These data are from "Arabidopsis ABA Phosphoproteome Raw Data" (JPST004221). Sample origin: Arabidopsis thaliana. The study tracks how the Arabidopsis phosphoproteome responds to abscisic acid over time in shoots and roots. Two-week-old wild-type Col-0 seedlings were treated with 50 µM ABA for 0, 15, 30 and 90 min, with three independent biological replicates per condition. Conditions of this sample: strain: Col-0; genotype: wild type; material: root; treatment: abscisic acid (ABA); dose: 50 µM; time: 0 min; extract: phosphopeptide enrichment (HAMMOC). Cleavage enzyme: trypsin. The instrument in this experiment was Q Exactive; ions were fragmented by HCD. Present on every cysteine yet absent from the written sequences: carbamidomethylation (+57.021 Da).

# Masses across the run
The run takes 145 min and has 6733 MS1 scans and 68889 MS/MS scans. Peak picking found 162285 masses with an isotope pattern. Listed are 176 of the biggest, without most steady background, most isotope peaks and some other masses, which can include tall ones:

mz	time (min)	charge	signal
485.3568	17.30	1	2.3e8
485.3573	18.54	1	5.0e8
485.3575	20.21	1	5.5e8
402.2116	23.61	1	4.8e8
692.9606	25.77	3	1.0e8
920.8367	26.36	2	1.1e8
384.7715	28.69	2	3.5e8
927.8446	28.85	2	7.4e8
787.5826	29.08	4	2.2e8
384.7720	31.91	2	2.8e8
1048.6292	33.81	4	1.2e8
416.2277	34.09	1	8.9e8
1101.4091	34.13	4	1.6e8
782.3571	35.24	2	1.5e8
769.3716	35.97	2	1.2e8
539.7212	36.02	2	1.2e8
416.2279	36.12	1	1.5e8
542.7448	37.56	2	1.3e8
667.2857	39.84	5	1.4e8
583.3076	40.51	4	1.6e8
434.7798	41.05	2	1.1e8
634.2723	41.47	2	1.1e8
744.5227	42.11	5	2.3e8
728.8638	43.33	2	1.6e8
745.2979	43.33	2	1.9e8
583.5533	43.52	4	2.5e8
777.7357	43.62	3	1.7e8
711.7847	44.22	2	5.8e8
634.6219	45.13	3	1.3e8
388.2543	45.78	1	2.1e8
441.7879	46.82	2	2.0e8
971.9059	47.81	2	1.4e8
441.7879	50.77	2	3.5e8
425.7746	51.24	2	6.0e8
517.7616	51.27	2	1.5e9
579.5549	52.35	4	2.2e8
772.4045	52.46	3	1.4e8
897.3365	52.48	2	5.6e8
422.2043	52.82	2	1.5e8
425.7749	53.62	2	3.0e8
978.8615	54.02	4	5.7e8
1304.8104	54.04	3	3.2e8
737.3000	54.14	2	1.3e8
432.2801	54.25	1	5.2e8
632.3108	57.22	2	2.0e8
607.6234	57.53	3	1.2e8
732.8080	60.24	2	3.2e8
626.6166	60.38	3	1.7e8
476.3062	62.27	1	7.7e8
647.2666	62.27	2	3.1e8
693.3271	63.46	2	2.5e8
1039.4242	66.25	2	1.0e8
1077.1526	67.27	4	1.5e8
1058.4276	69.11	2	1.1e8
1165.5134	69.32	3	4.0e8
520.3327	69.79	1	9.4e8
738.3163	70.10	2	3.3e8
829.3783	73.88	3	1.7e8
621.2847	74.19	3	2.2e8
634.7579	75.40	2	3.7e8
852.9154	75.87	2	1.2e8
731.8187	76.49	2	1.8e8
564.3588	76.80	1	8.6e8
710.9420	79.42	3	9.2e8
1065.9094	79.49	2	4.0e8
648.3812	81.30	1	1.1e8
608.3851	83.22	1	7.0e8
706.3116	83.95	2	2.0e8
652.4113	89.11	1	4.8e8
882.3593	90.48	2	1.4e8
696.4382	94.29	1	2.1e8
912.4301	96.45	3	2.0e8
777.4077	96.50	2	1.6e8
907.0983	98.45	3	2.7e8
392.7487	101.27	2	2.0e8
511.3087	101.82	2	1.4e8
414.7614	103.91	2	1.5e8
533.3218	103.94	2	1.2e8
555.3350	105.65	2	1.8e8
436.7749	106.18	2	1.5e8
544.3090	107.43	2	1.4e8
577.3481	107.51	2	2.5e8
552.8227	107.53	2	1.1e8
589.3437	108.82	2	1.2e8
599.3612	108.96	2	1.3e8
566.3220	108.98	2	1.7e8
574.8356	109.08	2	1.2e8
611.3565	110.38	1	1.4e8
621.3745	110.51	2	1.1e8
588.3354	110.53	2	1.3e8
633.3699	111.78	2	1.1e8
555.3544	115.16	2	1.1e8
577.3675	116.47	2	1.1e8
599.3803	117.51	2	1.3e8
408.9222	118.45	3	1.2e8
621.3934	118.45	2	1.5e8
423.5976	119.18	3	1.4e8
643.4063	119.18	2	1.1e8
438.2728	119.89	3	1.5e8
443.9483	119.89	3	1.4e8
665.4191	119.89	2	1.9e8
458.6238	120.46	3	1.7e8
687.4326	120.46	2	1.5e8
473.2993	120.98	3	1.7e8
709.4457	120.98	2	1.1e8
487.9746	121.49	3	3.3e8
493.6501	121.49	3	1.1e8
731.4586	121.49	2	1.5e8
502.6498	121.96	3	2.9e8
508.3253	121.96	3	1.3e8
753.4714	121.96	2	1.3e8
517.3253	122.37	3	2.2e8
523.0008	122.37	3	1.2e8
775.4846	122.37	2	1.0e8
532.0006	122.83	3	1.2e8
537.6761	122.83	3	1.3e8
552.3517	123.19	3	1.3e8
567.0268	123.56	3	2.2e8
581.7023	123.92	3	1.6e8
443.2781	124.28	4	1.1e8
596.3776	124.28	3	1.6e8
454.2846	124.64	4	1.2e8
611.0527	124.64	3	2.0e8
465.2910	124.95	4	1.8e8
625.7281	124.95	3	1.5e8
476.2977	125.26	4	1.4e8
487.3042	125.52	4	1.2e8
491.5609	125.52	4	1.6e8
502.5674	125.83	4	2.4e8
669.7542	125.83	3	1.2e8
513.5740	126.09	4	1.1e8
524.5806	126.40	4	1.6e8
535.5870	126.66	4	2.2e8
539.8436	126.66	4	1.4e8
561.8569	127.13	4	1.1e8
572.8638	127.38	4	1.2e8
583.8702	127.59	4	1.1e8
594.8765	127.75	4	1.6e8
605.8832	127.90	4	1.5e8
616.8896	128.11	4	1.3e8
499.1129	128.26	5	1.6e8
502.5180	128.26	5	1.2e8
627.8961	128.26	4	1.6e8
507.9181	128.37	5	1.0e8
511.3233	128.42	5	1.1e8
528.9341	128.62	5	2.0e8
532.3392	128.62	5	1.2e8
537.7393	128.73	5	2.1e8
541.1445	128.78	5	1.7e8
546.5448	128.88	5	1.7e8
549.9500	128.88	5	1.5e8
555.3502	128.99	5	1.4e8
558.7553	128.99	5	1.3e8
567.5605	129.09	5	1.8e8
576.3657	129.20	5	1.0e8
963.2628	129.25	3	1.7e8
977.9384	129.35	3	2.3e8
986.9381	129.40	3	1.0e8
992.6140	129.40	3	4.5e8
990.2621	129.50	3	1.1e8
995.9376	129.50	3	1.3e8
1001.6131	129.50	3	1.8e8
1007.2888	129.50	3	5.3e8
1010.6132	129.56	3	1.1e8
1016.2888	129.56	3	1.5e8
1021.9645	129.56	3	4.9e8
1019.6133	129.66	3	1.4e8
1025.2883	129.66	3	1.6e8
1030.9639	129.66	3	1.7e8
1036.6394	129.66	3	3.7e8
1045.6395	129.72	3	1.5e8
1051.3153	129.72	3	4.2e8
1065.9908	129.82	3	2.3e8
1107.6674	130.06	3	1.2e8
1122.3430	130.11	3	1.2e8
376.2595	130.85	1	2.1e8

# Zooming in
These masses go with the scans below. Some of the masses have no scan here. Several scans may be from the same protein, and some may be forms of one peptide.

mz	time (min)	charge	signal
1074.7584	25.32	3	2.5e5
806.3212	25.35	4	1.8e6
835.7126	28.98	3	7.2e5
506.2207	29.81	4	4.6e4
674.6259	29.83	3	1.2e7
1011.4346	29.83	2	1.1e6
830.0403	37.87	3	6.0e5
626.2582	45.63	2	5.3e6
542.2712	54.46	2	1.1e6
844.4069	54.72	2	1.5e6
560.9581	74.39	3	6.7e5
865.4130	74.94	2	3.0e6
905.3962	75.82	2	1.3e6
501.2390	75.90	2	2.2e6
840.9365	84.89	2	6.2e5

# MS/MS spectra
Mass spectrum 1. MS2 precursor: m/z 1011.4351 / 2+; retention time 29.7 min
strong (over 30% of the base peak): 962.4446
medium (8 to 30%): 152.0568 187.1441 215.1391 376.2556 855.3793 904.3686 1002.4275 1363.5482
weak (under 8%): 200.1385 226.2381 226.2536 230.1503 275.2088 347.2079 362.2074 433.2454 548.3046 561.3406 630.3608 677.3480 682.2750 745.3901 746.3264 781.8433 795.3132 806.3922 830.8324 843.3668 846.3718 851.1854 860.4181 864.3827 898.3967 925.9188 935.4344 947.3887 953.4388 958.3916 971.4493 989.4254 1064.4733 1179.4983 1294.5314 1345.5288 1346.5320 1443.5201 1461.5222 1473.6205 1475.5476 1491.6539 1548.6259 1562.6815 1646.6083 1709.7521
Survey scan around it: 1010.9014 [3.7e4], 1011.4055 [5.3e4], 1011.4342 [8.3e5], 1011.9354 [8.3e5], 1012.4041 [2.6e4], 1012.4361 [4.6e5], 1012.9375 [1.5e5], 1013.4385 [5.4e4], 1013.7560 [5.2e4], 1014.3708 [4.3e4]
Assignments: 275.2088 y2 +KK, 376.2556 y3 +T, 548.3046 y5 +GD, 677.3480 y6 +E, 806.3922 y7 +E, 935.4344 y8 +E, 1064.4733 y9 +E, 1179.4983 y10 +D, 1294.5314 y11 +D, 1461.5222 y12 +S(ph), 795.3132 y13^2 +K, 830.8324 y14^2 +A, 904.3686 y15^2 +F, 215.1391 b2 +TI, 362.2074 b3 +F, 433.2454 b4 +A, 561.3406 b5 +K, 843.3668 b7 +S(ph)D, 958.3916 b8 +D, 1345.5288 b11 +EEE, 1646.6083 b14 +EGD, 1363.5482 y12-H3PO4, 1443.5201 y12-H2O, 682.2750 y12-H3PO4^2, 1491.6539 y13-H3PO4, 746.3264 y13-H3PO4^2, 1562.6815 y14-H3PO4, 781.8433 y14-H3PO4^2, 1709.7521 y15-H3PO4, 855.3793 y15-H3PO4^2, 630.3608 b6-H3PO4, 745.3901 b7-H3PO4, 860.4181 b8-H3PO4, 1548.6259 b14-H3PO4, 187.1441 a2, 962.4446 precursor-H3PO4^2, 1002.4275 precursor-H2O^2, 200.1385 internal AK, 230.1503 internal TK, 347.2079 internal FAK, 1346.5320 b11 13C
Best hit: TIFAKS(ph)DDEEEEGDTKK (high, 99%)
Protein: Uncharacterized protein (AXX17_At2g15630, A0A178W283)

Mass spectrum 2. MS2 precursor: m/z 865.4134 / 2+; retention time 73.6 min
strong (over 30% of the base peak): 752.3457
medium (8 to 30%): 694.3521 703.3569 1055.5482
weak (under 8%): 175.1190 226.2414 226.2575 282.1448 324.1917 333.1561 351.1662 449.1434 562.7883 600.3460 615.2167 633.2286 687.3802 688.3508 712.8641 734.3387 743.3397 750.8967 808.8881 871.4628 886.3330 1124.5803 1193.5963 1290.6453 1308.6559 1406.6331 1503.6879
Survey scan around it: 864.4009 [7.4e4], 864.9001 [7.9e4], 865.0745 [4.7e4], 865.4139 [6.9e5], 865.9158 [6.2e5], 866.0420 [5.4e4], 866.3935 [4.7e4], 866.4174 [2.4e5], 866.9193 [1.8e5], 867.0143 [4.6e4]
Assignments: 175.1190 y1 +R, 600.3460 y5, 687.3802 y6 +S, 871.4628 y8 +PS, 1055.5482 y10 +PS, 1406.6331 y13 +PSS(ph), 1503.6879 y14 +P, 752.3457 y14^2, 808.8881 y15^2 +L, 324.1917 b3 +(ac)-ALP, 562.7883 y11-H3PO4^2, 1308.6559 y13-H3PO4, 703.3569 y14-H3PO4^2, 743.3397 y14-H2O^2, 282.1448 internal PPS, 449.1434 internal PPSS(ph), 633.2286 internal PPSS(ph)PS
Best hit: (ac)-ALPPSS(ph)PSPSSPSLQR (high, 98%)
Protein: Conserved oligomeric Golgi complex subunit 5 (COG5, Q9C9V9)

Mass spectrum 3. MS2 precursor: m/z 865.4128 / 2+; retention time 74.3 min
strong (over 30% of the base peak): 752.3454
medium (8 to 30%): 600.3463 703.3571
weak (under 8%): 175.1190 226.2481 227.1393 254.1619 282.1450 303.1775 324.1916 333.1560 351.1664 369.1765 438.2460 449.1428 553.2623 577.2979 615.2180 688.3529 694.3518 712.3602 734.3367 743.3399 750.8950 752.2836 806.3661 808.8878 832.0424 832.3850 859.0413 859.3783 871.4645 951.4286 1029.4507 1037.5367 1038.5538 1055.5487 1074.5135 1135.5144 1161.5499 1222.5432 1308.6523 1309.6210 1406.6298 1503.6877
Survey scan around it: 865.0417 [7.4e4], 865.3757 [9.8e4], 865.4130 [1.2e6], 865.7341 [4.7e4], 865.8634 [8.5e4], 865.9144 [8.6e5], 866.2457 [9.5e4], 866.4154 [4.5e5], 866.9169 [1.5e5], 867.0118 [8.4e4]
Assignments: 175.1190 y1 +R, 303.1775 y2 +Q, 600.3463 y5 +PSL, 871.4645 y8 +PSS, 1055.5487 y10 +PS, 1222.5432 y11 +S(ph), 1406.6298 y13 +PS, 1503.6877 y14 +P, 752.3454 y14^2, 808.8878 y15^2 +L, 227.1393 b2 +(ac)-AL, 324.1916 b3 +P, 1037.5367 y10-H2O, 1308.6523 y13-H3PO4, 703.3571 y14-H3PO4^2, 743.3399 y14-H2O^2, 577.2979 b6-H3PO4, 282.1450 internal PPS, 369.1765 internal PSPS, 449.1428 internal PPSS(ph), 553.2623 internal PSPSSP
Best hit: (ac)-ALPPSS(ph)PSPSSPSLQR (low, 50%); else (ac)-ALPPSSPSPSS(ph)PSLQR (very low, 25%); else (ac)-ALPPSSPS(ph)PSSPSLQR (very low, 15%); else (ac)-ALPPSSPSPS(ph)SPSLQR (very low, 5%)
The fragments leave the site open.
Protein: Conserved oligomeric Golgi complex subunit 5 (COG5, Q9C9V9)

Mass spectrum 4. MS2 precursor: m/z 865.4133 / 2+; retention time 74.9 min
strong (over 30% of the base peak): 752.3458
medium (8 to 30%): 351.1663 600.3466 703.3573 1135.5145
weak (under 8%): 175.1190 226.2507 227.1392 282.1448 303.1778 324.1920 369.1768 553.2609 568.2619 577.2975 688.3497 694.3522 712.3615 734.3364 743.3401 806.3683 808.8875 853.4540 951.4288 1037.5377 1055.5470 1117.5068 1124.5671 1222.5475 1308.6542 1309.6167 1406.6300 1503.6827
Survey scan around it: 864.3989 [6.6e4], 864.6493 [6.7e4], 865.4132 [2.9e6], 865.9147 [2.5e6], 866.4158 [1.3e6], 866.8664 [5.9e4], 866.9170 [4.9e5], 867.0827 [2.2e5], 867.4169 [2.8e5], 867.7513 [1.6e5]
The same precursor as scan 2. A modification may sit on another residue here, which would move the fragments between the two sites. Shared peaks include scan 2's b3, y1, y5, y13, y14, y14^2 and y15^2.
Assignments: 175.1190 y1 +R, 303.1778 y2 +Q, 600.3466 y5 +PSL, 951.4288 y8 +PSS(ph), 1135.5145 y10 +PS, 568.2619 y10^2, 1222.5475 y11 +S, 1406.6300 y13 +PS, 1503.6827 y14 +P, 752.3458 y14^2, 808.8875 y15^2 +L, 227.1392 b2 +(ac)-AL, 324.1920 b3 +P, 853.4540 y8-H3PO4, 1037.5377 y10-H3PO4, 1117.5068 y10-H2O, 1124.5671 y11-H3PO4, 1308.6542 y13-H3PO4, 703.3573 y14-H3PO4^2, 743.3401 y14-H2O^2, 577.2975 b6-H2O, 282.1448 internal PPS, 369.1768 internal PPSS, 553.2609 internal PPSSPS
Best hit: (ac)-ALPPSSPSPSS(ph)PSLQR (medium, 80%); else (ac)-ALPPSSPSPS(ph)SPSLQR (very low, 15%)
The fragments leave the site open.
Protein: Conserved oligomeric Golgi complex subunit 5 (COG5, Q9C9V9)

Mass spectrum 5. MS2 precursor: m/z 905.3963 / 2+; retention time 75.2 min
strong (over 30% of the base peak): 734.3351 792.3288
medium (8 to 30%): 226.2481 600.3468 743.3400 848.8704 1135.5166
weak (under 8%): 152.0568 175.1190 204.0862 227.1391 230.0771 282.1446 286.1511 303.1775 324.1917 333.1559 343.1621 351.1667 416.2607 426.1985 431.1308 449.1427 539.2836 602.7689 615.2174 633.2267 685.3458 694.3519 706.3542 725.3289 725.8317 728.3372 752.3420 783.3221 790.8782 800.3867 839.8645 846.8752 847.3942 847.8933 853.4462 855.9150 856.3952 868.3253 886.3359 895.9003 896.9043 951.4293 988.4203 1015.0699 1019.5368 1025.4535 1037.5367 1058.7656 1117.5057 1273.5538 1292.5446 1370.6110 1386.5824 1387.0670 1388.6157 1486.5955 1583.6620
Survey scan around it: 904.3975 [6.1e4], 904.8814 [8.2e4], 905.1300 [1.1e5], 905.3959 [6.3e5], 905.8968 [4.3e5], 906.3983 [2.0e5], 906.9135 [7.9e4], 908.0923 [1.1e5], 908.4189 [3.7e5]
Relative to scan 2, this peptide measures about 79.97 Da heavier. Recurring here: scan 2's b3, y1 and y5. Moved by the same mass, divided by the ion's charge: that scan's y8 to 951.4293, y10 to 1135.5166, y13 to 1486.5955, y14 to 1583.6620, y14^2 to 792.3288.
Assignments: 175.1190 y1 +R, 303.1775 y2 +Q, 416.2607 y3 +L, 600.3468 y5 +PS, 951.4293 y8 +PSS(ph), 1135.5166 y10 +PS, 1486.5955 y13 +PSS(ph), 1583.6620 y14 +P, 792.3288 y14^2, 848.8704 y15^2 +L, 227.1391 b2 +(ac)-AL, 324.1917 b3 +P, 286.1511 y2-NH3, 853.4462 y8-H3PO4, 1037.5367 y10-H3PO4, 1117.5057 y10-H2O, 602.7689 y11-H3PO4^2, 1388.6157 y13-H3PO4, 743.3400 y14-H3PO4^2, 783.3221 y14-H2O^2, 839.8645 y15-H2O^2, 282.1446 internal PPS, 449.1427 internal PPSS(ph), 633.2267 internal PPSS(ph)PS
Best hit: (ac)-ALPPSS(ph)PSPSS(ph)PSLQR (fairly high, 85%); else (ac)-ALPPSS(ph)PSPS(ph)SPSLQR (very low, 10%)
The fragments leave the site open.
Protein: Conserved oligomeric Golgi complex subunit 5 (COG5, Q9C9V9)

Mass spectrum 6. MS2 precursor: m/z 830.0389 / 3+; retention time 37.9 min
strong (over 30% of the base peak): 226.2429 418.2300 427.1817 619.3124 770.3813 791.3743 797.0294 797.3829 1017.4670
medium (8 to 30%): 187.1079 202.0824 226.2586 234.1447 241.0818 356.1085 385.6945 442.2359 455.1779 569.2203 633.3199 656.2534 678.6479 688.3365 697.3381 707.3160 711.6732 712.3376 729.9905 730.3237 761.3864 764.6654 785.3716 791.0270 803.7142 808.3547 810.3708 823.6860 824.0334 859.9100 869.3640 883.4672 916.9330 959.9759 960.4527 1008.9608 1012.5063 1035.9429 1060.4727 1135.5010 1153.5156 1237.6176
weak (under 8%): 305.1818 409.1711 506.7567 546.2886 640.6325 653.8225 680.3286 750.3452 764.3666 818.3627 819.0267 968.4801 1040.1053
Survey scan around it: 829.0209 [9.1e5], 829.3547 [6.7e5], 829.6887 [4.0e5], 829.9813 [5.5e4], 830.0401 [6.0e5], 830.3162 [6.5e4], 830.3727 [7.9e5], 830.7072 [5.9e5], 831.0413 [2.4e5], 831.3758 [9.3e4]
Assignments: 234.1447 y2 +SK, 418.2300 y4 +PS, 546.2886 y5 +Q, 633.3199 y6 +S, 770.3813 y7 +H, 385.6945 y7^2, 883.4672 y8 +I, 442.2359 y8^2, 1012.5063 y9 +E, 506.7567 y9^2, 1237.6176 y11 +PQ, 619.3124 y11^2, 810.3708 y14^2 +KSS(ph), 859.9100 y15^2 +V, 916.9330 y16^2 +N, 960.4527 y17^2 +S, 1017.4670 y18^2 +N, 711.6732 y19^3 +V, 241.0818 b2 +(pyro)-QE, 356.1085 b3 +D, 455.1779 b4 +V, 569.2203 b5 +N, 656.2534 b6 +S, 869.3640 b8 +NV, 1035.9429 b18^2, 653.8225 y12-H3PO4^2, 697.3381 y13-H3PO4^2, 761.3864 y14-H3PO4^2, 968.4801 y18-H3PO4^2, 1008.9608 y18-NH3^2, 1153.5156 b11-H3PO4, 427.1817 a4, 797.3829 precursor-H3PO4^3, 824.0334 precursor-H2O^3, 202.0824 internal NS
Best hit: (pyro)-QEDVNSNVKSS(ph)PQEIHSQPSSK (fairly high, 90%); else (pyro)-QEDVNSNVKS(ph)SPQEIHSQPSSK (very low, 5%)
The fragments leave the site open.
Protein: Double-stranded RNA-binding protein 4 (DBR4, Q8H1D4)

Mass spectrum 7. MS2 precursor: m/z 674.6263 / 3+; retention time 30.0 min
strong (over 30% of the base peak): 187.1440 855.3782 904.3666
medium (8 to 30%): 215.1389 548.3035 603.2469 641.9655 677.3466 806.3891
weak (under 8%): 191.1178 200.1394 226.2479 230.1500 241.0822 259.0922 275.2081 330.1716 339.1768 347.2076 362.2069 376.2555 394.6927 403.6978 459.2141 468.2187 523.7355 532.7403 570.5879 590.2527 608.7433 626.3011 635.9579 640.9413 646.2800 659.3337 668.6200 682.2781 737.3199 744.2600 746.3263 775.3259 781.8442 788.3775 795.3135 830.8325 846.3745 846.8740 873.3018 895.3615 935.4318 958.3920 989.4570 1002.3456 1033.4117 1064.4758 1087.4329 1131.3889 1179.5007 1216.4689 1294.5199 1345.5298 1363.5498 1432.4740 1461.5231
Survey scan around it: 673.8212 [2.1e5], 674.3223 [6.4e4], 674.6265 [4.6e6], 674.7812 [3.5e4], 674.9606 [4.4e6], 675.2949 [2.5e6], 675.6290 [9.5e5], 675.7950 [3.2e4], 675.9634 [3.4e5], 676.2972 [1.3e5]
Same neutral mass as scan 1, at another charge and at about the same time. Shared peaks include scan 1's y8, y9, y10, y11, y12, y13^2, y14^2 and y15^2.
Assignments: 275.2081 y2 +KK, 376.2555 y3 +T, 548.3035 y5 +GD, 677.3466 y6 +E, 339.1768 y6^2, 806.3891 y7 +E, 403.6978 y7^2, 935.4318 y8 +E, 468.2187 y8^2, 1064.4758 y9 +E, 532.7403 y9^2, 1179.5007 y10 +D, 590.2527 y10^2, 1294.5199 y11 +D, 1461.5231 y12 +S(ph), 795.3135 y13^2 +K, 830.8325 y14^2 +A, 904.3666 y15^2 +F, 603.2469 y15^3, 640.9413 y16^3 +I, 215.1389 b2 +TI, 362.2069 b3 +F, 958.3920 b8, 1087.4329 b9 +E, 1216.4689 b10 +E, 608.7433 b10^2, 1345.5298 b11 +E, 659.3337 y6-H2O, 330.1716 y6-H2O^2, 788.3775 y7-H2O, 394.6927 y7-H2O^2, 459.2141 y8-H2O^2, 523.7355 y9-H2O^2, 1363.5498 y12-H3PO4, 682.2781 y12-H3PO4^2, 746.3263 y13-H3PO4^2, 781.8442 y14-H3PO4^2, 855.3782 y15-H3PO4^2, 895.3615 y15-H2O^2, 989.4570 b9-H3PO4, 187.1440 a2, 641.9655 precursor-H3PO4^3, 668.6200 precursor-H2O^3, 200.1394 internal AK, 230.1500 internal TK, 241.0822 internal EE-H2O, 259.0922 internal EE, 347.2076 internal FAK
Best hit: TIFAKS(ph)DDEEEEGDTKK (high, 99%)
Protein: Uncharacterized protein (AXX17_At2g15630, A0A178W283)

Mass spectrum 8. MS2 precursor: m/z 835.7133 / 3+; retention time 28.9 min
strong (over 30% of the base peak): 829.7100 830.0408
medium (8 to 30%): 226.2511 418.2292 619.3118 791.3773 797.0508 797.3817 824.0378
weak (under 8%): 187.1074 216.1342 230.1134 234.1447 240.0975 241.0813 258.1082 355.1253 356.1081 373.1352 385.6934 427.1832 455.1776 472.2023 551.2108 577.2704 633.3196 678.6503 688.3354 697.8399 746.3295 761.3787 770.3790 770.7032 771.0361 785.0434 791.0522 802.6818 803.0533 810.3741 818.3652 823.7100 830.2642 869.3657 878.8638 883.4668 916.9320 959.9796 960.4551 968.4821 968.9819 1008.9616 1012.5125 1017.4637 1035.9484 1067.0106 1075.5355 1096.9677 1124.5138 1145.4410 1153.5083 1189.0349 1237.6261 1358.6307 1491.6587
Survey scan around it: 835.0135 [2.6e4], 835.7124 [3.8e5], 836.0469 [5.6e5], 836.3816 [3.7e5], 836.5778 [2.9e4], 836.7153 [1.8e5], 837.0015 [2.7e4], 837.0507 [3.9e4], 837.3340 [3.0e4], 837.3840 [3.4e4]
Against scan 6, the neutral mass is about 17.02 Da heavier. The peaks in common include that scan's y8, y9, y11, y11^2, y14^2, y16^2, y17^2 and y18^2. Shifted by that mass: that scan's b2 to 258.1082, b3 to 373.1352, b4 to 472.2023.
Assignments: 234.1447 y2 +SK, 418.2292 y4 +PS, 633.3196 y6 +SQ, 770.3790 y7 +H, 385.6934 y7^2, 883.4668 y8 +I, 1012.5125 y9 +E, 1237.6261 y11 +PQ, 619.3118 y11^2, 1491.6587 y13 +SS(ph), 746.3295 y13^2, 810.3741 y14^2 +K, 916.9320 y16^2 +NV, 960.4551 y17^2 +S, 1017.4637 y18^2 +N, 1067.0106 y19^2 +V, 1124.5138 y20^2 +D, 1189.0349 y21^2 +E, 258.1082 b2 +QE, 373.1352 b3 +D, 472.2023 b4 +V, 216.1342 y2-H2O, 761.3787 y14-H3PO4^2, 968.4821 y18-H3PO4^2, 1008.9616 y18-NH3^2, 1075.5355 y20-H3PO4^2, 240.0975 b2-H2O, 241.0813 b2-NH3, 355.1253 b3-H2O, 356.1081 b3-NH3, 455.1776 b4-NH3, 869.3657 b8-NH3, 1035.9484 b18-NH3^2, 230.1134 a2, 803.0533 precursor-H3PO4^3, 829.7100 precursor-H2O^3, 830.0408 precursor-NH3^3, 968.9819 y18-H3PO4^2 13C
Best hit: QEDVNSNVKSS(ph)PQEIHSQPSSK (medium, 80%); else QEDVNSNVKS(ph)SPQEIHSQPSSK (very low, 20%)
The fragments leave the site open.
Protein: Double-stranded RNA-binding protein 4 (DBR4, Q8H1D4)

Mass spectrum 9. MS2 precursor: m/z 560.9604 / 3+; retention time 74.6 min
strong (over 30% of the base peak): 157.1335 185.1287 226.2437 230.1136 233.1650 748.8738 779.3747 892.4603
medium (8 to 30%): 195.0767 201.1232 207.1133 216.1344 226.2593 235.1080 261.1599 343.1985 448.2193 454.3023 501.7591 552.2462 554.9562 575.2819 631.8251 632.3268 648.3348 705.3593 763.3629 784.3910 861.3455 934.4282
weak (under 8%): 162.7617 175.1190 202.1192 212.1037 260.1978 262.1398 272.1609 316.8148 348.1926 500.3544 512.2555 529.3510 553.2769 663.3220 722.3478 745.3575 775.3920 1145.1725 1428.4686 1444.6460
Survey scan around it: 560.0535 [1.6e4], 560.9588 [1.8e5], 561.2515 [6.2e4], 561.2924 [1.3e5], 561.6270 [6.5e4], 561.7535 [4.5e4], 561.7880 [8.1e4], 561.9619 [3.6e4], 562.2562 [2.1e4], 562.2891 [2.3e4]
Assignments: 260.1978 y2 +LK, 454.3023 y4 +PP, 722.3478 y6 +S(ph)T, 934.4282 y8 +PD, 575.2819 y10^2 +SK, 631.8251 y11^2 +I, 705.3593 y12^2 +F, 748.8738 y13^2 +S, 784.3910 y14^2 +A, 185.1287 b2 +LA, 272.1609 b3 +S, 775.3920 y14-H2O^2, 157.1335 a2, 554.9562 precursor-H2O^3, 348.1926 internal SFI, 632.3268 y11^2 13C
Best hit: LASFISKPDS(ph)TPPLK (low, 55%); else LASFISKPDST(ph)PPLK (low, 45%)
The fragments leave the site open.
Protein: hypothetical protein (AT9943_LOCUS9846, A0A7G2EJ79)

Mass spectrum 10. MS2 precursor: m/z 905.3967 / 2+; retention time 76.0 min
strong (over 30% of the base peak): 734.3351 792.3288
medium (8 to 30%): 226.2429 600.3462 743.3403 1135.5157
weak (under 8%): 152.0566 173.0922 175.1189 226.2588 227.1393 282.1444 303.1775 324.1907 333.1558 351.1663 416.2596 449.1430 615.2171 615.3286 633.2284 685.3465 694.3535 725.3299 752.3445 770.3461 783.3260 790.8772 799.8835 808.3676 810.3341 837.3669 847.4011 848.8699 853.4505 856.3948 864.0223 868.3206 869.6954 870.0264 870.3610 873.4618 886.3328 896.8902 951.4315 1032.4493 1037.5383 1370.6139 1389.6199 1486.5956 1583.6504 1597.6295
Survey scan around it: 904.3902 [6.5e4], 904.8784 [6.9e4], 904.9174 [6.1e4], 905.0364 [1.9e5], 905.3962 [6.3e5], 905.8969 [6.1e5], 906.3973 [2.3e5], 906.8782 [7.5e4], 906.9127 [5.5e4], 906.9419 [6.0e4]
The same precursor as scan 5. Shared peaks include that scan's y3, y5, y8, y10, y13, y14, y14^2 and y15^2.
Assignments: 175.1189 y1 +R, 303.1775 y2 +Q, 416.2596 y3 +L, 600.3462 y5 +PS, 951.4315 y8 +PSS(ph), 1135.5157 y10 +PS, 1486.5956 y13 +PSS(ph), 1583.6504 y14 +P, 792.3288 y14^2, 848.8699 y15^2 +L, 227.1393 b2 +(ac)-AL, 324.1907 b3 +P, 853.4505 y8-H3PO4, 1037.5383 y10-H3PO4, 743.3403 y14-H3PO4^2, 783.3260 y14-H2O^2, 799.8835 y15-H3PO4^2, 282.1444 internal PPS, 449.1430 internal PPSS(ph), 633.2284 internal PPSS(ph)PS
Best hit: (ac)-ALPPSS(ph)PSPSS(ph)PSLQR (medium, 65%); else (ac)-ALPPS(ph)SPSPSS(ph)PSLQR (very low, 20%); else (ac)-ALPPSS(ph)PSPS(ph)SPSLQR (very low, 10%)
The fragments leave the site open.
Protein: Conserved oligomeric Golgi complex subunit 5 (COG5, Q9C9V9)

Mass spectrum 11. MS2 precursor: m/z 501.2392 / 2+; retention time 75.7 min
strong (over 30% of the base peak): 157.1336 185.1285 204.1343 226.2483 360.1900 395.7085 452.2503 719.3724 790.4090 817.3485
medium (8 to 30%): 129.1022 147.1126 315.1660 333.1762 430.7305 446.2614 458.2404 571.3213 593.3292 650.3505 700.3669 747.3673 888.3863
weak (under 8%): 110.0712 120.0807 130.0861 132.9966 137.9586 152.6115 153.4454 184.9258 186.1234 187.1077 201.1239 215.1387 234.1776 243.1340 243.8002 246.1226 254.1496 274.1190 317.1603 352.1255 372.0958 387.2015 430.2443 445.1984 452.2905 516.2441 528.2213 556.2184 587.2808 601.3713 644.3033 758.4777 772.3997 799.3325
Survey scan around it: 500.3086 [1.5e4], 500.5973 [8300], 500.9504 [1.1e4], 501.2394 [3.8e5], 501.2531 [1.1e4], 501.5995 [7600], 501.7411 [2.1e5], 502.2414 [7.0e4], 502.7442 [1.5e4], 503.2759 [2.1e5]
Assignments: 147.1126 y1 +K, 204.1343 y2 +G, 333.1762 y3 +E, 446.2614 y4 +L, 593.3292 y5 +F, 650.3505 y6 +G, 817.3485 y7 +S(ph), 888.3863 y8 +A, 185.1285 b2 +LA, 352.1255 b3 +S(ph), 556.2184 b5 +GF, 129.1022 y1-H2O, 130.0861 y1-NH3, 186.1234 y2-H2O, 187.1077 y2-NH3, 315.1660 y3-H2O, 719.3724 y7-H3PO4, 799.3325 y7-H2O, 360.1900 y7-H3PO4^2, 790.4090 y8-H3PO4, 395.7085 y8-H3PO4^2, 254.1496 b3-H3PO4, 458.2404 b5-H3PO4, 571.3213 b6-H3PO4, 700.3669 b7-H3PO4, 157.1336 a2, 528.2213 a5, 452.2503 precursor-H3PO4^2, 215.1387 internal LE-CO, 243.1340 internal LE, 372.0958 internal S(ph)GF, 120.0807 Imm-F
Best hit: LAS(ph)GFLEGK (high, 99%)
Protein: Metacaspase-4 (AMC4, O64517)

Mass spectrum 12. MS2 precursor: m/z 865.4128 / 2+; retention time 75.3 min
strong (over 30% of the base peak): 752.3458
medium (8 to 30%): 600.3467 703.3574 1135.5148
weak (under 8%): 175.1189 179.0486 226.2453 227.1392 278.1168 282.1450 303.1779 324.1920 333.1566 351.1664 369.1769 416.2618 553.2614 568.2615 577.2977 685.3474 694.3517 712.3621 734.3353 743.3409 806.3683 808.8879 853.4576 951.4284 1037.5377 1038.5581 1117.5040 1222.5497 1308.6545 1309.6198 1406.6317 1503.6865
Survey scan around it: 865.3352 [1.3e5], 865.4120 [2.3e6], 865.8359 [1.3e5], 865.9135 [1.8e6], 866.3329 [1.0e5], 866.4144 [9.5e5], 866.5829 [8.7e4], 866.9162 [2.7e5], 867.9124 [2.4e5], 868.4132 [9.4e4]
Same precursor as scan 2, but 2 min later. A modification may sit on another residue here, which would move the fragments between the two sites. Shared peaks include that scan's b3, y1, y5, y13, y14, y14^2 and y15^2.
Assignments: 175.1189 y1 +R, 303.1779 y2 +Q, 416.2618 y3 +L, 600.3467 y5 +PS, 951.4284 y8 +PSS(ph), 1135.5148 y10 +PS, 568.2615 y10^2, 1222.5497 y11 +S, 1406.6317 y13 +PS, 1503.6865 y14 +P, 752.3458 y14^2, 808.8879 y15^2 +L, 227.1392 b2 +(ac)-AL, 324.1920 b3 +P, 853.4576 y8-H3PO4, 1037.5377 y10-H3PO4, 1117.5040 y10-H2O, 1308.6545 y13-H3PO4, 703.3574 y14-H3PO4^2, 743.3409 y14-H2O^2, 577.2977 b6-H2O, 282.1450 internal PPS, 369.1769 internal PPSS, 553.2614 internal PPSSPS
Best hit: (ac)-ALPPSSPSPSS(ph)PSLQR (medium, 80%); else (ac)-ALPPSSPSPS(ph)SPSLQR (very low, 15%)
The fragments leave the site open.
Protein: Conserved oligomeric Golgi complex subunit 5 (COG5, Q9C9V9)

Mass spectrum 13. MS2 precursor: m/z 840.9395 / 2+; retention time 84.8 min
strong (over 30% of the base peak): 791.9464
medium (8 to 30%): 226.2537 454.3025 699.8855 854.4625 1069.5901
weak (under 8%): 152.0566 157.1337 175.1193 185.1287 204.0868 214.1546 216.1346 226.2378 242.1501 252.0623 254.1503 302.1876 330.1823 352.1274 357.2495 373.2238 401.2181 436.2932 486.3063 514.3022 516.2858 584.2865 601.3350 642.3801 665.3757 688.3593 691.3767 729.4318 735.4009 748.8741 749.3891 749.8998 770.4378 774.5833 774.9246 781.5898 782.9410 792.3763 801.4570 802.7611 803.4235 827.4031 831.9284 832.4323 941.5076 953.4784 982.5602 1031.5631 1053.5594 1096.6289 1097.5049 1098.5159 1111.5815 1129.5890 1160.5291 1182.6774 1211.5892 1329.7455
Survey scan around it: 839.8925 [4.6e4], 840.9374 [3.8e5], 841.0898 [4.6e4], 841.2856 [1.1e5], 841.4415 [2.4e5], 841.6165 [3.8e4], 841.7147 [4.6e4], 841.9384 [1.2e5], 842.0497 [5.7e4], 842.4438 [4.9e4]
Assignments: 357.2495 y3 +PLK, 454.3025 y4 +P, 642.3801 y6 +ST, 854.4625 y8 +PD, 982.5602 y9 +K, 1069.5901 y10 +S, 1182.6774 y11 +I, 1329.7455 y12 +F, 665.3757 y12^2, 748.8741 y13^2 +S(ph), 185.1287 b2 +LA, 352.1274 b3 +S(ph), 827.4031 b7, 436.2932 y4-H2O, 699.8855 y13-H3PO4^2, 735.4009 y14-H3PO4^2, 254.1503 b3-H3PO4, 401.2181 b4-H3PO4, 514.3022 b5-H3PO4, 601.3350 b6-H3PO4, 729.4318 b7-H3PO4, 941.5076 b9-H3PO4, 1129.5890 b11-H3PO4, 157.1337 a2, 791.9464 precursor-H3PO4^2, 831.9284 precursor-H2O^2, 216.1346 internal SK, 832.4323 precursor-H2O^2 13C
Best hit: LAS(ph)FISKPDSTPPLK (fairly high, 90%)
Protein: hypothetical protein (AT9943_LOCUS9846, A0A7G2EJ79)

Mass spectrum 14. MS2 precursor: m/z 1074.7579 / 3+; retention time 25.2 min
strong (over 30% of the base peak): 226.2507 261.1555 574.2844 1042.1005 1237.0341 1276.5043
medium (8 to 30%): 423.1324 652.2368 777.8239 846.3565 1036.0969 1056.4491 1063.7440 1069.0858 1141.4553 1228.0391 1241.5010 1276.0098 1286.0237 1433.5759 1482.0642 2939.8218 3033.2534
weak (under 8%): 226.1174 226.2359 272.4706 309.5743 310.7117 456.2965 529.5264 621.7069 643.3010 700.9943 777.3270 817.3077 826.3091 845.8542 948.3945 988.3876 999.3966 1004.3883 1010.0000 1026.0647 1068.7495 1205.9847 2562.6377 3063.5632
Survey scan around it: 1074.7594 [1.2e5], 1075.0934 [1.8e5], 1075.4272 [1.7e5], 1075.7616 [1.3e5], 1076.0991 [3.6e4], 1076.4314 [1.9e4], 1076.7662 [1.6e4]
Assignments: 261.1555 y2 +NK, 574.2844 y5 +PTD, 826.3091 y14^2, 1286.0237 y22^2, 423.1324 b3 +FCD, 652.2368 b5 +QT, 1141.4553 b19^2, 1205.9847 b20^2 +E, 1241.5010 b21^2 +A, 643.3010 y6-H3PO4, 817.3077 y14-H2O^2, 1237.0341 y22-H3PO4^2, 777.3270 b13-H2O^2, 777.8239 b13-NH3^2, 845.8542 b14-H2O^2, 846.3565 b14-NH3^2, 1276.0098 b22-H3PO4^2, 1042.1005 precursor-H3PO4^3, 1068.7495 precursor-H2O^3, 1069.0858 precursor-NH3^3, 1276.5043 b22-H3PO4^2 13C
Best hit: FCDQTPHQGEENKHGEEEEEAS(ph)PTDNK (fairly high, 90%)
Protein: hypothetical protein (AT9943_LOCUS9846, A0A7G2EJ79)

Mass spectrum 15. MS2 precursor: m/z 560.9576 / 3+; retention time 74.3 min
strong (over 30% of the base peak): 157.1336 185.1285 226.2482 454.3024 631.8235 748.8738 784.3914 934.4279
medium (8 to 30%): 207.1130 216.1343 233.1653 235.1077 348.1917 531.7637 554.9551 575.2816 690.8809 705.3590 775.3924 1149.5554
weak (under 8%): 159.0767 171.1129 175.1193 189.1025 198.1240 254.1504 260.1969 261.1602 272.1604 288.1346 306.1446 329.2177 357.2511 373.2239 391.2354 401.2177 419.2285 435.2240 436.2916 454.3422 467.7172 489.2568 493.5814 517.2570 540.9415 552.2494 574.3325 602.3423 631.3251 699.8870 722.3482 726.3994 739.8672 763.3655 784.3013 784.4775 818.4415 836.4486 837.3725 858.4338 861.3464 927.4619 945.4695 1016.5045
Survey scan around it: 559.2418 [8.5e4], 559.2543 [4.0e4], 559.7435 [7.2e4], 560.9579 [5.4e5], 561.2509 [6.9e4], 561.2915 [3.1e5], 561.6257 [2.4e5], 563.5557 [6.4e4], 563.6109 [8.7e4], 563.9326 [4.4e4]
Same neutral mass as scan 13, in a different charge state, but 11 min earlier. A modification may sit on another residue here, which would move the fragments between the two sites. The peaks in common include scan 13's b2, y3, y4 and y13^2.
Assignments: 260.1969 y2 +LK, 357.2511 y3 +P, 454.3024 y4 +P, 722.3482 y6 +S(ph)T, 837.3725 y7 +D, 934.4279 y8 +P, 467.7172 y8^2, 531.7637 y9^2 +K, 1149.5554 y10 +S, 575.2816 y10^2, 631.8235 y11^2 +I, 705.3590 y12^2 +F, 748.8738 y13^2 +S, 784.3914 y14^2 +A, 185.1285 b2 +LA, 272.1604 b3 +S, 419.2285 b4 +F, 436.2916 y4-H2O, 836.4486 y8-H3PO4, 699.8870 y13-H3PO4^2, 739.8672 y13-H2O^2, 775.3924 y14-H2O^2, 254.1504 b3-H2O, 401.2177 b4-H2O, 157.1336 a2, 391.2354 a4, 554.9551 precursor-H2O^3, 159.0767 internal AS, 198.1240 internal SK-H2O, 207.1130 internal SF-CO, 216.1343 internal SK, 233.1653 internal FI-CO, 235.1077 internal SF, 261.1602 internal FI, 288.1346 internal ASF-H2O, 306.1446 internal ASF, 329.2177 internal ISK, 348.1917 internal SFI, 435.2240 internal SFIS
Best hit: LASFISKPDS(ph)TPPLK (low, 55%); else LASFISKPDST(ph)PPLK (low, 45%)
The fragments leave the site open.
Protein: hypothetical protein (AT9943_LOCUS9846, A0A7G2EJ79)

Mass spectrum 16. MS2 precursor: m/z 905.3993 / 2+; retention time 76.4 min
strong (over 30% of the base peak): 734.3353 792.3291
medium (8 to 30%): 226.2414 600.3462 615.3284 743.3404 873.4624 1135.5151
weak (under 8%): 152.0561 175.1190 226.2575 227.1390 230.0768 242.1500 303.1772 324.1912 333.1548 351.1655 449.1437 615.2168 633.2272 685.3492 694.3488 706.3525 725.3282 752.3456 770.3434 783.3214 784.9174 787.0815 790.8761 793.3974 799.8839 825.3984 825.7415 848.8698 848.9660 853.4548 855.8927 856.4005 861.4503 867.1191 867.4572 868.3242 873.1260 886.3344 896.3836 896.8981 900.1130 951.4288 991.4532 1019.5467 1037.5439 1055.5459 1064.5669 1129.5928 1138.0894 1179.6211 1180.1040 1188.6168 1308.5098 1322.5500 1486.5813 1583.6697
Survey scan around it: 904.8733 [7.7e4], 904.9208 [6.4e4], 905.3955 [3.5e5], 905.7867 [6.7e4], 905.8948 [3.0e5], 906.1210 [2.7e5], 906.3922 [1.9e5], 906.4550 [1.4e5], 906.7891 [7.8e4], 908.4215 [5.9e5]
Same precursor as scan 5. Recurring here: that scan's b3, y1, y2, y5, y8, y10, y14^2 and y15^2.
Assignments: 175.1190 y1 +R, 303.1772 y2 +Q, 600.3462 y5 +PSL, 951.4288 y8 +PSS(ph), 1135.5151 y10 +PS, 792.3291 y14^2, 848.8698 y15^2 +L, 227.1390 b2 +(ac)-AL, 324.1912 b3 +P, 853.4548 y8-H3PO4, 1037.5439 y10-H3PO4, 743.3404 y14-H3PO4^2, 783.3214 y14-H2O^2, 799.8839 y15-H3PO4^2, 856.4005 precursor-H3PO4^2, 896.3836 precursor-H2O^2, 242.1500 internal LQ, 449.1437 internal PPSS(ph), 633.2272 internal PPSS(ph)PS
Best hit: (ac)-ALPPSS(ph)PSPSS(ph)PSLQR (medium, 70%); else (ac)-ALPPS(ph)SPSPSS(ph)PSLQR (very low, 15%); else (ac)-ALPPSS(ph)PSPS(ph)SPSLQR (very low, 10%)
The fragments leave the site open.
Protein: Conserved oligomeric Golgi complex subunit 5 (COG5, Q9C9V9)

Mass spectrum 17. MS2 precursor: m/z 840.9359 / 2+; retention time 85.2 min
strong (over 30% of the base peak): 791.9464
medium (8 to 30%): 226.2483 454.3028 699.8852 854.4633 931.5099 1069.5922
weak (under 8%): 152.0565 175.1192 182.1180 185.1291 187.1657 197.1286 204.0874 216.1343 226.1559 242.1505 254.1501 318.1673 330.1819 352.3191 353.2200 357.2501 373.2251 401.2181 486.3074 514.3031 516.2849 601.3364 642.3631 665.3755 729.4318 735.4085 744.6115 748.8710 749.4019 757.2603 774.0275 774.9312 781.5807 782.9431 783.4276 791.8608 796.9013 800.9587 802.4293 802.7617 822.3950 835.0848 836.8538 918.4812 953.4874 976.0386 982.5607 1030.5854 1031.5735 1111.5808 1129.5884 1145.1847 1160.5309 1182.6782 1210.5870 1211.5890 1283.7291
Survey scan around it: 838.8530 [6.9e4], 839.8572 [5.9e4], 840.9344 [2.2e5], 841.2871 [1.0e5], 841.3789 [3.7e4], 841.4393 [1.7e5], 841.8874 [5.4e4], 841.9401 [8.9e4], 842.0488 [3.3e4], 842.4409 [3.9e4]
Same precursor as scan 13 and at about the same time. Recurring here: that scan's y3, y4, y8, y9, y10, y11, y12^2 and y13^2.
Assignments: 357.2501 y3 +PLK, 454.3028 y4 +P, 854.4633 y8, 982.5607 y9 +K, 1069.5922 y10 +S, 1182.6782 y11 +I, 665.3755 y12^2 +F, 748.8710 y13^2 +S(ph), 185.1291 b2 +LA, 699.8852 y13-H3PO4^2, 735.4085 y14-H3PO4^2, 254.1501 b3-H3PO4, 401.2181 b4-H3PO4, 514.3031 b5-H3PO4, 601.3364 b6-H3PO4, 729.4318 b7-H3PO4, 1129.5884 b11-H3PO4, 791.9464 precursor-H3PO4^2, 216.1343 internal SK, 226.1559 internal KP
Best hit: LAS(ph)FISKPDSTPPLK (high, 99%)
Protein: hypothetical protein (AT9943_LOCUS9846, A0A7G2EJ79)

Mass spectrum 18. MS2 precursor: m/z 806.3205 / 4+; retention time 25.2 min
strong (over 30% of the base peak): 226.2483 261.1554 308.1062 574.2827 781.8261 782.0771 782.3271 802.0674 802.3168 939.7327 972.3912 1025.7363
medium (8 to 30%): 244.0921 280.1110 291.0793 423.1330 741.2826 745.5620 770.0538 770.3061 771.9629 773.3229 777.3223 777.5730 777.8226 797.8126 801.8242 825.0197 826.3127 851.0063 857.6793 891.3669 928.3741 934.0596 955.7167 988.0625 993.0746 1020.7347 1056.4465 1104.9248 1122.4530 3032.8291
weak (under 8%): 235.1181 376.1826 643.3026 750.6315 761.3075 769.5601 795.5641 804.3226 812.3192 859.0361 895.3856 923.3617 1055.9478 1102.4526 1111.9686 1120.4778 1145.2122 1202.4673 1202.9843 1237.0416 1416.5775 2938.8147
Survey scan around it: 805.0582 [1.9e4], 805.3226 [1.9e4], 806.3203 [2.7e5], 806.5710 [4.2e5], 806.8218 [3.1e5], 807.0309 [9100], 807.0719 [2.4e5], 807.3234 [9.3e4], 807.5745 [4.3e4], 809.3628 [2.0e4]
The same neutral mass as scan 14, in a different charge state and at about the same time. The peaks in common include scan 14's b3, y2, y5 and y14^2.
Assignments: 261.1554 y2 +NK, 376.1826 y3 +D, 574.2827 y5 +PT, 741.2826 y6 +S(ph), 812.3192 y7 +A, 826.3127 y14^2, 1104.9248 y19^2, 857.6793 y22^3 +PHQ, 891.3669 y23^3 +T, 972.3912 y25^3 +DQ, 1025.7363 y26^3 +C, 308.1062 b2 +FC, 423.1330 b3 +D, 761.3075 b19^3, 804.3226 b20^3 +E, 643.3026 y6-H3PO4, 1416.5775 y13-H3PO4, 1055.9478 y19-H3PO4^2, 777.3223 b13-H2O^2, 777.8226 b13-NH3^2, 280.1110 a2, 781.8261 precursor-H3PO4^4, 801.8242 precursor-H2O^4, 802.0674 precursor-NH3^4, 235.1181 internal PH, 244.0921 internal DQ, 782.0771 precursor-H3PO4^4 13C, 782.3271 precursor-H3PO4^4 13C2, 802.3168 precursor-NH3^4 13C, 1056.4465 y19-H3PO4^2 13C
Best hit: FCDQTPHQGEENKHGEEEEEAS(ph)PTDNK (high, 99%)
Protein: hypothetical protein (AT9943_LOCUS9846, A0A7G2EJ79)

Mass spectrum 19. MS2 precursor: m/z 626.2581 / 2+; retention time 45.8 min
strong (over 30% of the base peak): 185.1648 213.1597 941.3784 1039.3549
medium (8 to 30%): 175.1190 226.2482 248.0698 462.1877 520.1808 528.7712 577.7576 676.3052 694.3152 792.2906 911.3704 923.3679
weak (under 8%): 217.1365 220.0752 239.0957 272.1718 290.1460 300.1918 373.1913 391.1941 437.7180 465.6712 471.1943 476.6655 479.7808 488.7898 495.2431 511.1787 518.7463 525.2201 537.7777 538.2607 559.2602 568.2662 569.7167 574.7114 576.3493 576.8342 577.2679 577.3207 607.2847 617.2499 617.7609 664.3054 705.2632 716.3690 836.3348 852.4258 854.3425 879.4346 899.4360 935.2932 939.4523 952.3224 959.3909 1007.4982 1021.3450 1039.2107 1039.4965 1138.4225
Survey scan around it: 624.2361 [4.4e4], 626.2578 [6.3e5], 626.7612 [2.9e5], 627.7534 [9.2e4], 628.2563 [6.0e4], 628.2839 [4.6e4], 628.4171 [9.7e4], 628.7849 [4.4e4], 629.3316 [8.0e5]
Assignments: 175.1190 y1 +R, 290.1460 y2 +D, 391.1941 y3 +T, 538.2607 y4 +F, 705.2632 y5 +S(ph), 792.2906 y6 +S, 952.3224 y7 +C, 476.6655 y7^2, 1039.3549 y8 +S, 520.1808 y8^2, 1138.4225 y9 +V, 569.7167 y9^2, 213.1597 b2 +LV, 300.1918 b3 +S, 607.2847 y5-H3PO4, 694.3152 y6-H3PO4, 854.3425 y7-H3PO4, 935.2932 y7-NH3, 941.3784 y8-H3PO4, 1021.3450 y8-H2O, 471.1943 y8-H3PO4^2, 511.1787 y8-H2O^2, 185.1648 a2, 577.2679 precursor-H3PO4^2, 617.2499 precursor-H2O^2, 220.0752 internal SC-CO, 248.0698 internal SC
Best hit: LVSCSS(ph)FTDR (high, 98%)
Protein: hypothetical protein (AT9943_LOCUS9846, A0A7G2EJ79)

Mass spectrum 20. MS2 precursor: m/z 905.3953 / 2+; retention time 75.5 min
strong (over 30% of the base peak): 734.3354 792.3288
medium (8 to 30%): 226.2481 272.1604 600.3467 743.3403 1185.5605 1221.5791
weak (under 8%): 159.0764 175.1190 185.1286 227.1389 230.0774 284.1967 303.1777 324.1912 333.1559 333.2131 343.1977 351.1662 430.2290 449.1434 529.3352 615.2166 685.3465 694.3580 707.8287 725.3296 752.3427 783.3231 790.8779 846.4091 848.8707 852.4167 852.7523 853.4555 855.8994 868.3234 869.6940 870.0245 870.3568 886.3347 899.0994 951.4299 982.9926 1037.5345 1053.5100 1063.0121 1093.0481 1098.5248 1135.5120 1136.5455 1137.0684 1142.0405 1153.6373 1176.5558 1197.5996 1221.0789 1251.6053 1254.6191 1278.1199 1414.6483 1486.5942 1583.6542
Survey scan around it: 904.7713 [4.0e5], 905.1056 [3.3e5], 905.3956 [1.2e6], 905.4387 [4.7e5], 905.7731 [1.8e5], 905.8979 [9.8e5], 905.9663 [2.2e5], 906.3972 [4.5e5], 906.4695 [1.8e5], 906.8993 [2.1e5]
The same precursor as scan 5 and at about the same time. The peaks in common include that scan's y2, y5, y8, y10, y13, y14, y14^2 and y15^2.
Assignments: 175.1190 y1 +R, 303.1777 y2 +Q, 600.3467 y5 +PSL, 951.4299 y8 +PSS(ph), 1135.5120 y10 +PS, 1486.5942 y13 +PSS(ph), 1583.6542 y14 +P, 792.3288 y14^2, 848.8707 y15^2 +L, 227.1389 b2 +(ac)-AL, 324.1912 b3 +P, 853.4555 y8-H3PO4, 1037.5345 y10-H3PO4, 743.3403 y14-H3PO4^2, 783.3231 y14-H2O^2, 449.1434 internal PPSS(ph)
Best hit: (ac)-ALPPSS(ph)PSPSS(ph)PSLQR (medium, 70%); else (ac)-ALPPS(ph)SPSPSS(ph)PSLQR (very low, 15%); else (ac)-ALPPSS(ph)PSPS(ph)SPSLQR (very low, 10%)
The fragments leave the site open.
Protein: Conserved oligomeric Golgi complex subunit 5 (COG5, Q9C9V9)

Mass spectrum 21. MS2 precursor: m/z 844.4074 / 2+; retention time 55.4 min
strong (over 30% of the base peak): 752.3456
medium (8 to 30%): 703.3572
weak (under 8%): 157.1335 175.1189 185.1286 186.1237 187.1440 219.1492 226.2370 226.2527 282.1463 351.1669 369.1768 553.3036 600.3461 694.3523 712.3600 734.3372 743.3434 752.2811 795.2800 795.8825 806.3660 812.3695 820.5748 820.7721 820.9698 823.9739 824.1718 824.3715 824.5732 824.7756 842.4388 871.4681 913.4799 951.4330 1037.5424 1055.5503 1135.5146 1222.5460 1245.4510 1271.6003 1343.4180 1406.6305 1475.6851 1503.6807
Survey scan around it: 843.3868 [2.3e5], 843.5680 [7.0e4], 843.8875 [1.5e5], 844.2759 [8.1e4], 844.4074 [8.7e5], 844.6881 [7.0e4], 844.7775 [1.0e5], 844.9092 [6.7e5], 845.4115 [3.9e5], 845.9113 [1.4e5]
Assignments: 175.1189 y1 +R, 600.3461 y5, 951.4330 y8 +PSS(ph), 1135.5146 y10 +PS, 1222.5460 y11 +S, 1406.6305 y13 +PS, 1503.6807 y14 +P, 752.3456 y14^2, 185.1286 b2 +AL, 553.3036 b6, 1037.5424 y10-H3PO4, 703.3572 y14-H3PO4^2, 743.3434 y14-H2O^2, 157.1335 a2, 282.1463 internal PPS, 369.1768 internal PPSS
Best hit: ALPPSSPSPSS(ph)PSLQR (low, 40%); else ALPPSSPS(ph)PSSPSLQR (very low, 30%); else ALPPSSPSPS(ph)SPSLQR (very low, 10%); else ALPPSS(ph)PSPSSPSLQR (very low, 5%)
The fragments leave the site open.
Protein: Conserved oligomeric Golgi complex subunit 5 (COG5, Q9C9V9)

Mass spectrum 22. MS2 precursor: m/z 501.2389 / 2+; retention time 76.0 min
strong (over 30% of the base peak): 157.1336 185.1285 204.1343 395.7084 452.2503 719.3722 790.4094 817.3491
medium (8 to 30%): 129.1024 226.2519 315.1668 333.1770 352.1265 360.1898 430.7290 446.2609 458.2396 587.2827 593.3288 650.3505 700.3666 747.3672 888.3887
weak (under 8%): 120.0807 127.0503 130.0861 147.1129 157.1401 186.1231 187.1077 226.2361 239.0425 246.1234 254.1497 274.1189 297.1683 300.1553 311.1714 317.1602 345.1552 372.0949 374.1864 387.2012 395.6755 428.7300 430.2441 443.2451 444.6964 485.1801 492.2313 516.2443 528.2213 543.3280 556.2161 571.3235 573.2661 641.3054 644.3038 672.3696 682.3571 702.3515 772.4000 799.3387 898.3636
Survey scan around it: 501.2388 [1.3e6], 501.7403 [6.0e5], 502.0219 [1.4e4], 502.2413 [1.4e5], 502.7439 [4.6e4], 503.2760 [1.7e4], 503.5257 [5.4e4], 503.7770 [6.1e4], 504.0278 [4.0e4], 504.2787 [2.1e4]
Same precursor as scan 11 and at about the same time. Shared peaks include that scan's y1, y2, y3, y4, y5, y6, y7 and y8.
Assignments: 147.1129 y1 +K, 204.1343 y2 +G, 333.1770 y3 +E, 446.2609 y4 +L, 593.3288 y5 +F, 297.1683 y5^2, 650.3505 y6 +G, 817.3491 y7 +S(ph), 888.3887 y8 +A, 444.6964 y8^2, 185.1285 b2 +LA, 352.1265 b3 +S(ph), 556.2161 b5 +GF, 129.1024 y1-H2O, 130.0861 y1-NH3, 186.1231 y2-H2O, 187.1077 y2-NH3, 315.1668 y3-H2O, 719.3722 y7-H3PO4, 799.3387 y7-H2O, 360.1898 y7-H3PO4^2, 790.4094 y8-H3PO4, 395.7084 y8-H3PO4^2, 254.1497 b3-H3PO4, 311.1714 b4-H3PO4, 458.2396 b5-H3PO4, 571.3235 b6-H3PO4, 700.3666 b7-H3PO4, 157.1336 a2, 528.2213 a5, 452.2503 precursor-H3PO4^2, 492.2313 precursor-H2O^2, 239.0425 internal AS(ph), 300.1553 internal LEG, 372.0949 internal S(ph)GF, 485.1801 internal S(ph)GFL, 120.0807 Imm-F
Best hit: LAS(ph)GFLEGK (high, 99%)
Protein: Metacaspase-4 (AMC4, O64517)

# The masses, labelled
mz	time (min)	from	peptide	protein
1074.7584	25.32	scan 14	FCDQTPHQGEENKHGEEEEEAS(ph)PTDNK	hypothetical protein (A0A7G2EJ79)
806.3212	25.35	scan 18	FCDQTPHQGEENKHGEEEEEAS(ph)PTDNK	hypothetical protein (A0A7G2EJ79)
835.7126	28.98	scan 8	QEDVNSNVKSS(ph)PQEIHSQPSSK (site uncertain)	DBR4
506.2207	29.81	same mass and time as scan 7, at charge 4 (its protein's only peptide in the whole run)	TIFAKS(ph)DDEEEEGDTKK	Uncharacterized protein (A0A178W283) (rests on one peptide)
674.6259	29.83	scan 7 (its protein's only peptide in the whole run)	TIFAKS(ph)DDEEEEGDTKK	Uncharacterized protein (A0A178W283) (rests on one peptide)
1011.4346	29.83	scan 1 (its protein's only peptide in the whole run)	TIFAKS(ph)DDEEEEGDTKK	Uncharacterized protein (A0A178W283) (rests on one peptide)
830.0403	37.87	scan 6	(pyro)-QEDVNSNVKSS(ph)PQEIHSQPSSK (site uncertain)	DBR4
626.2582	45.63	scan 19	LVSCSS(ph)FTDR	hypothetical protein (A0A7G2EJ79)
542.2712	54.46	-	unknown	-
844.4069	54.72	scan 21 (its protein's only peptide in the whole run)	ALPPSSPSPSS(ph)PSLQR (site uncertain)	COG5 (rests on one peptide)
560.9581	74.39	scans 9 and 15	LASFISKPDS(ph)TPPLK (site uncertain)	hypothetical protein (A0A7G2EJ79)
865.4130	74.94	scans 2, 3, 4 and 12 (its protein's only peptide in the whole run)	(ac)-ALPPSS(ph)PSPSSPSLQR	COG5 (rests on one peptide)
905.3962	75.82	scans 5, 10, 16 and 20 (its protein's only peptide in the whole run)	(ac)-ALPPSS(ph)PSPSS(ph)PSLQR (site uncertain)	COG5 (rests on one peptide)
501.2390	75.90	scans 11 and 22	LAS(ph)GFLEGK	AMC4
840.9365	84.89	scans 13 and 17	LAS(ph)FISKPDSTPPLK	hypothetical protein (A0A7G2EJ79)

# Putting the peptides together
- Scans 9, 13, 14, 15, 17, 18 and 19: 3 peptides of hypothetical protein (AT9943_LOCUS9846, A0A7G2EJ79). These scans cover residues 22-36, 102-128 and 199-208 of its 1339 residues.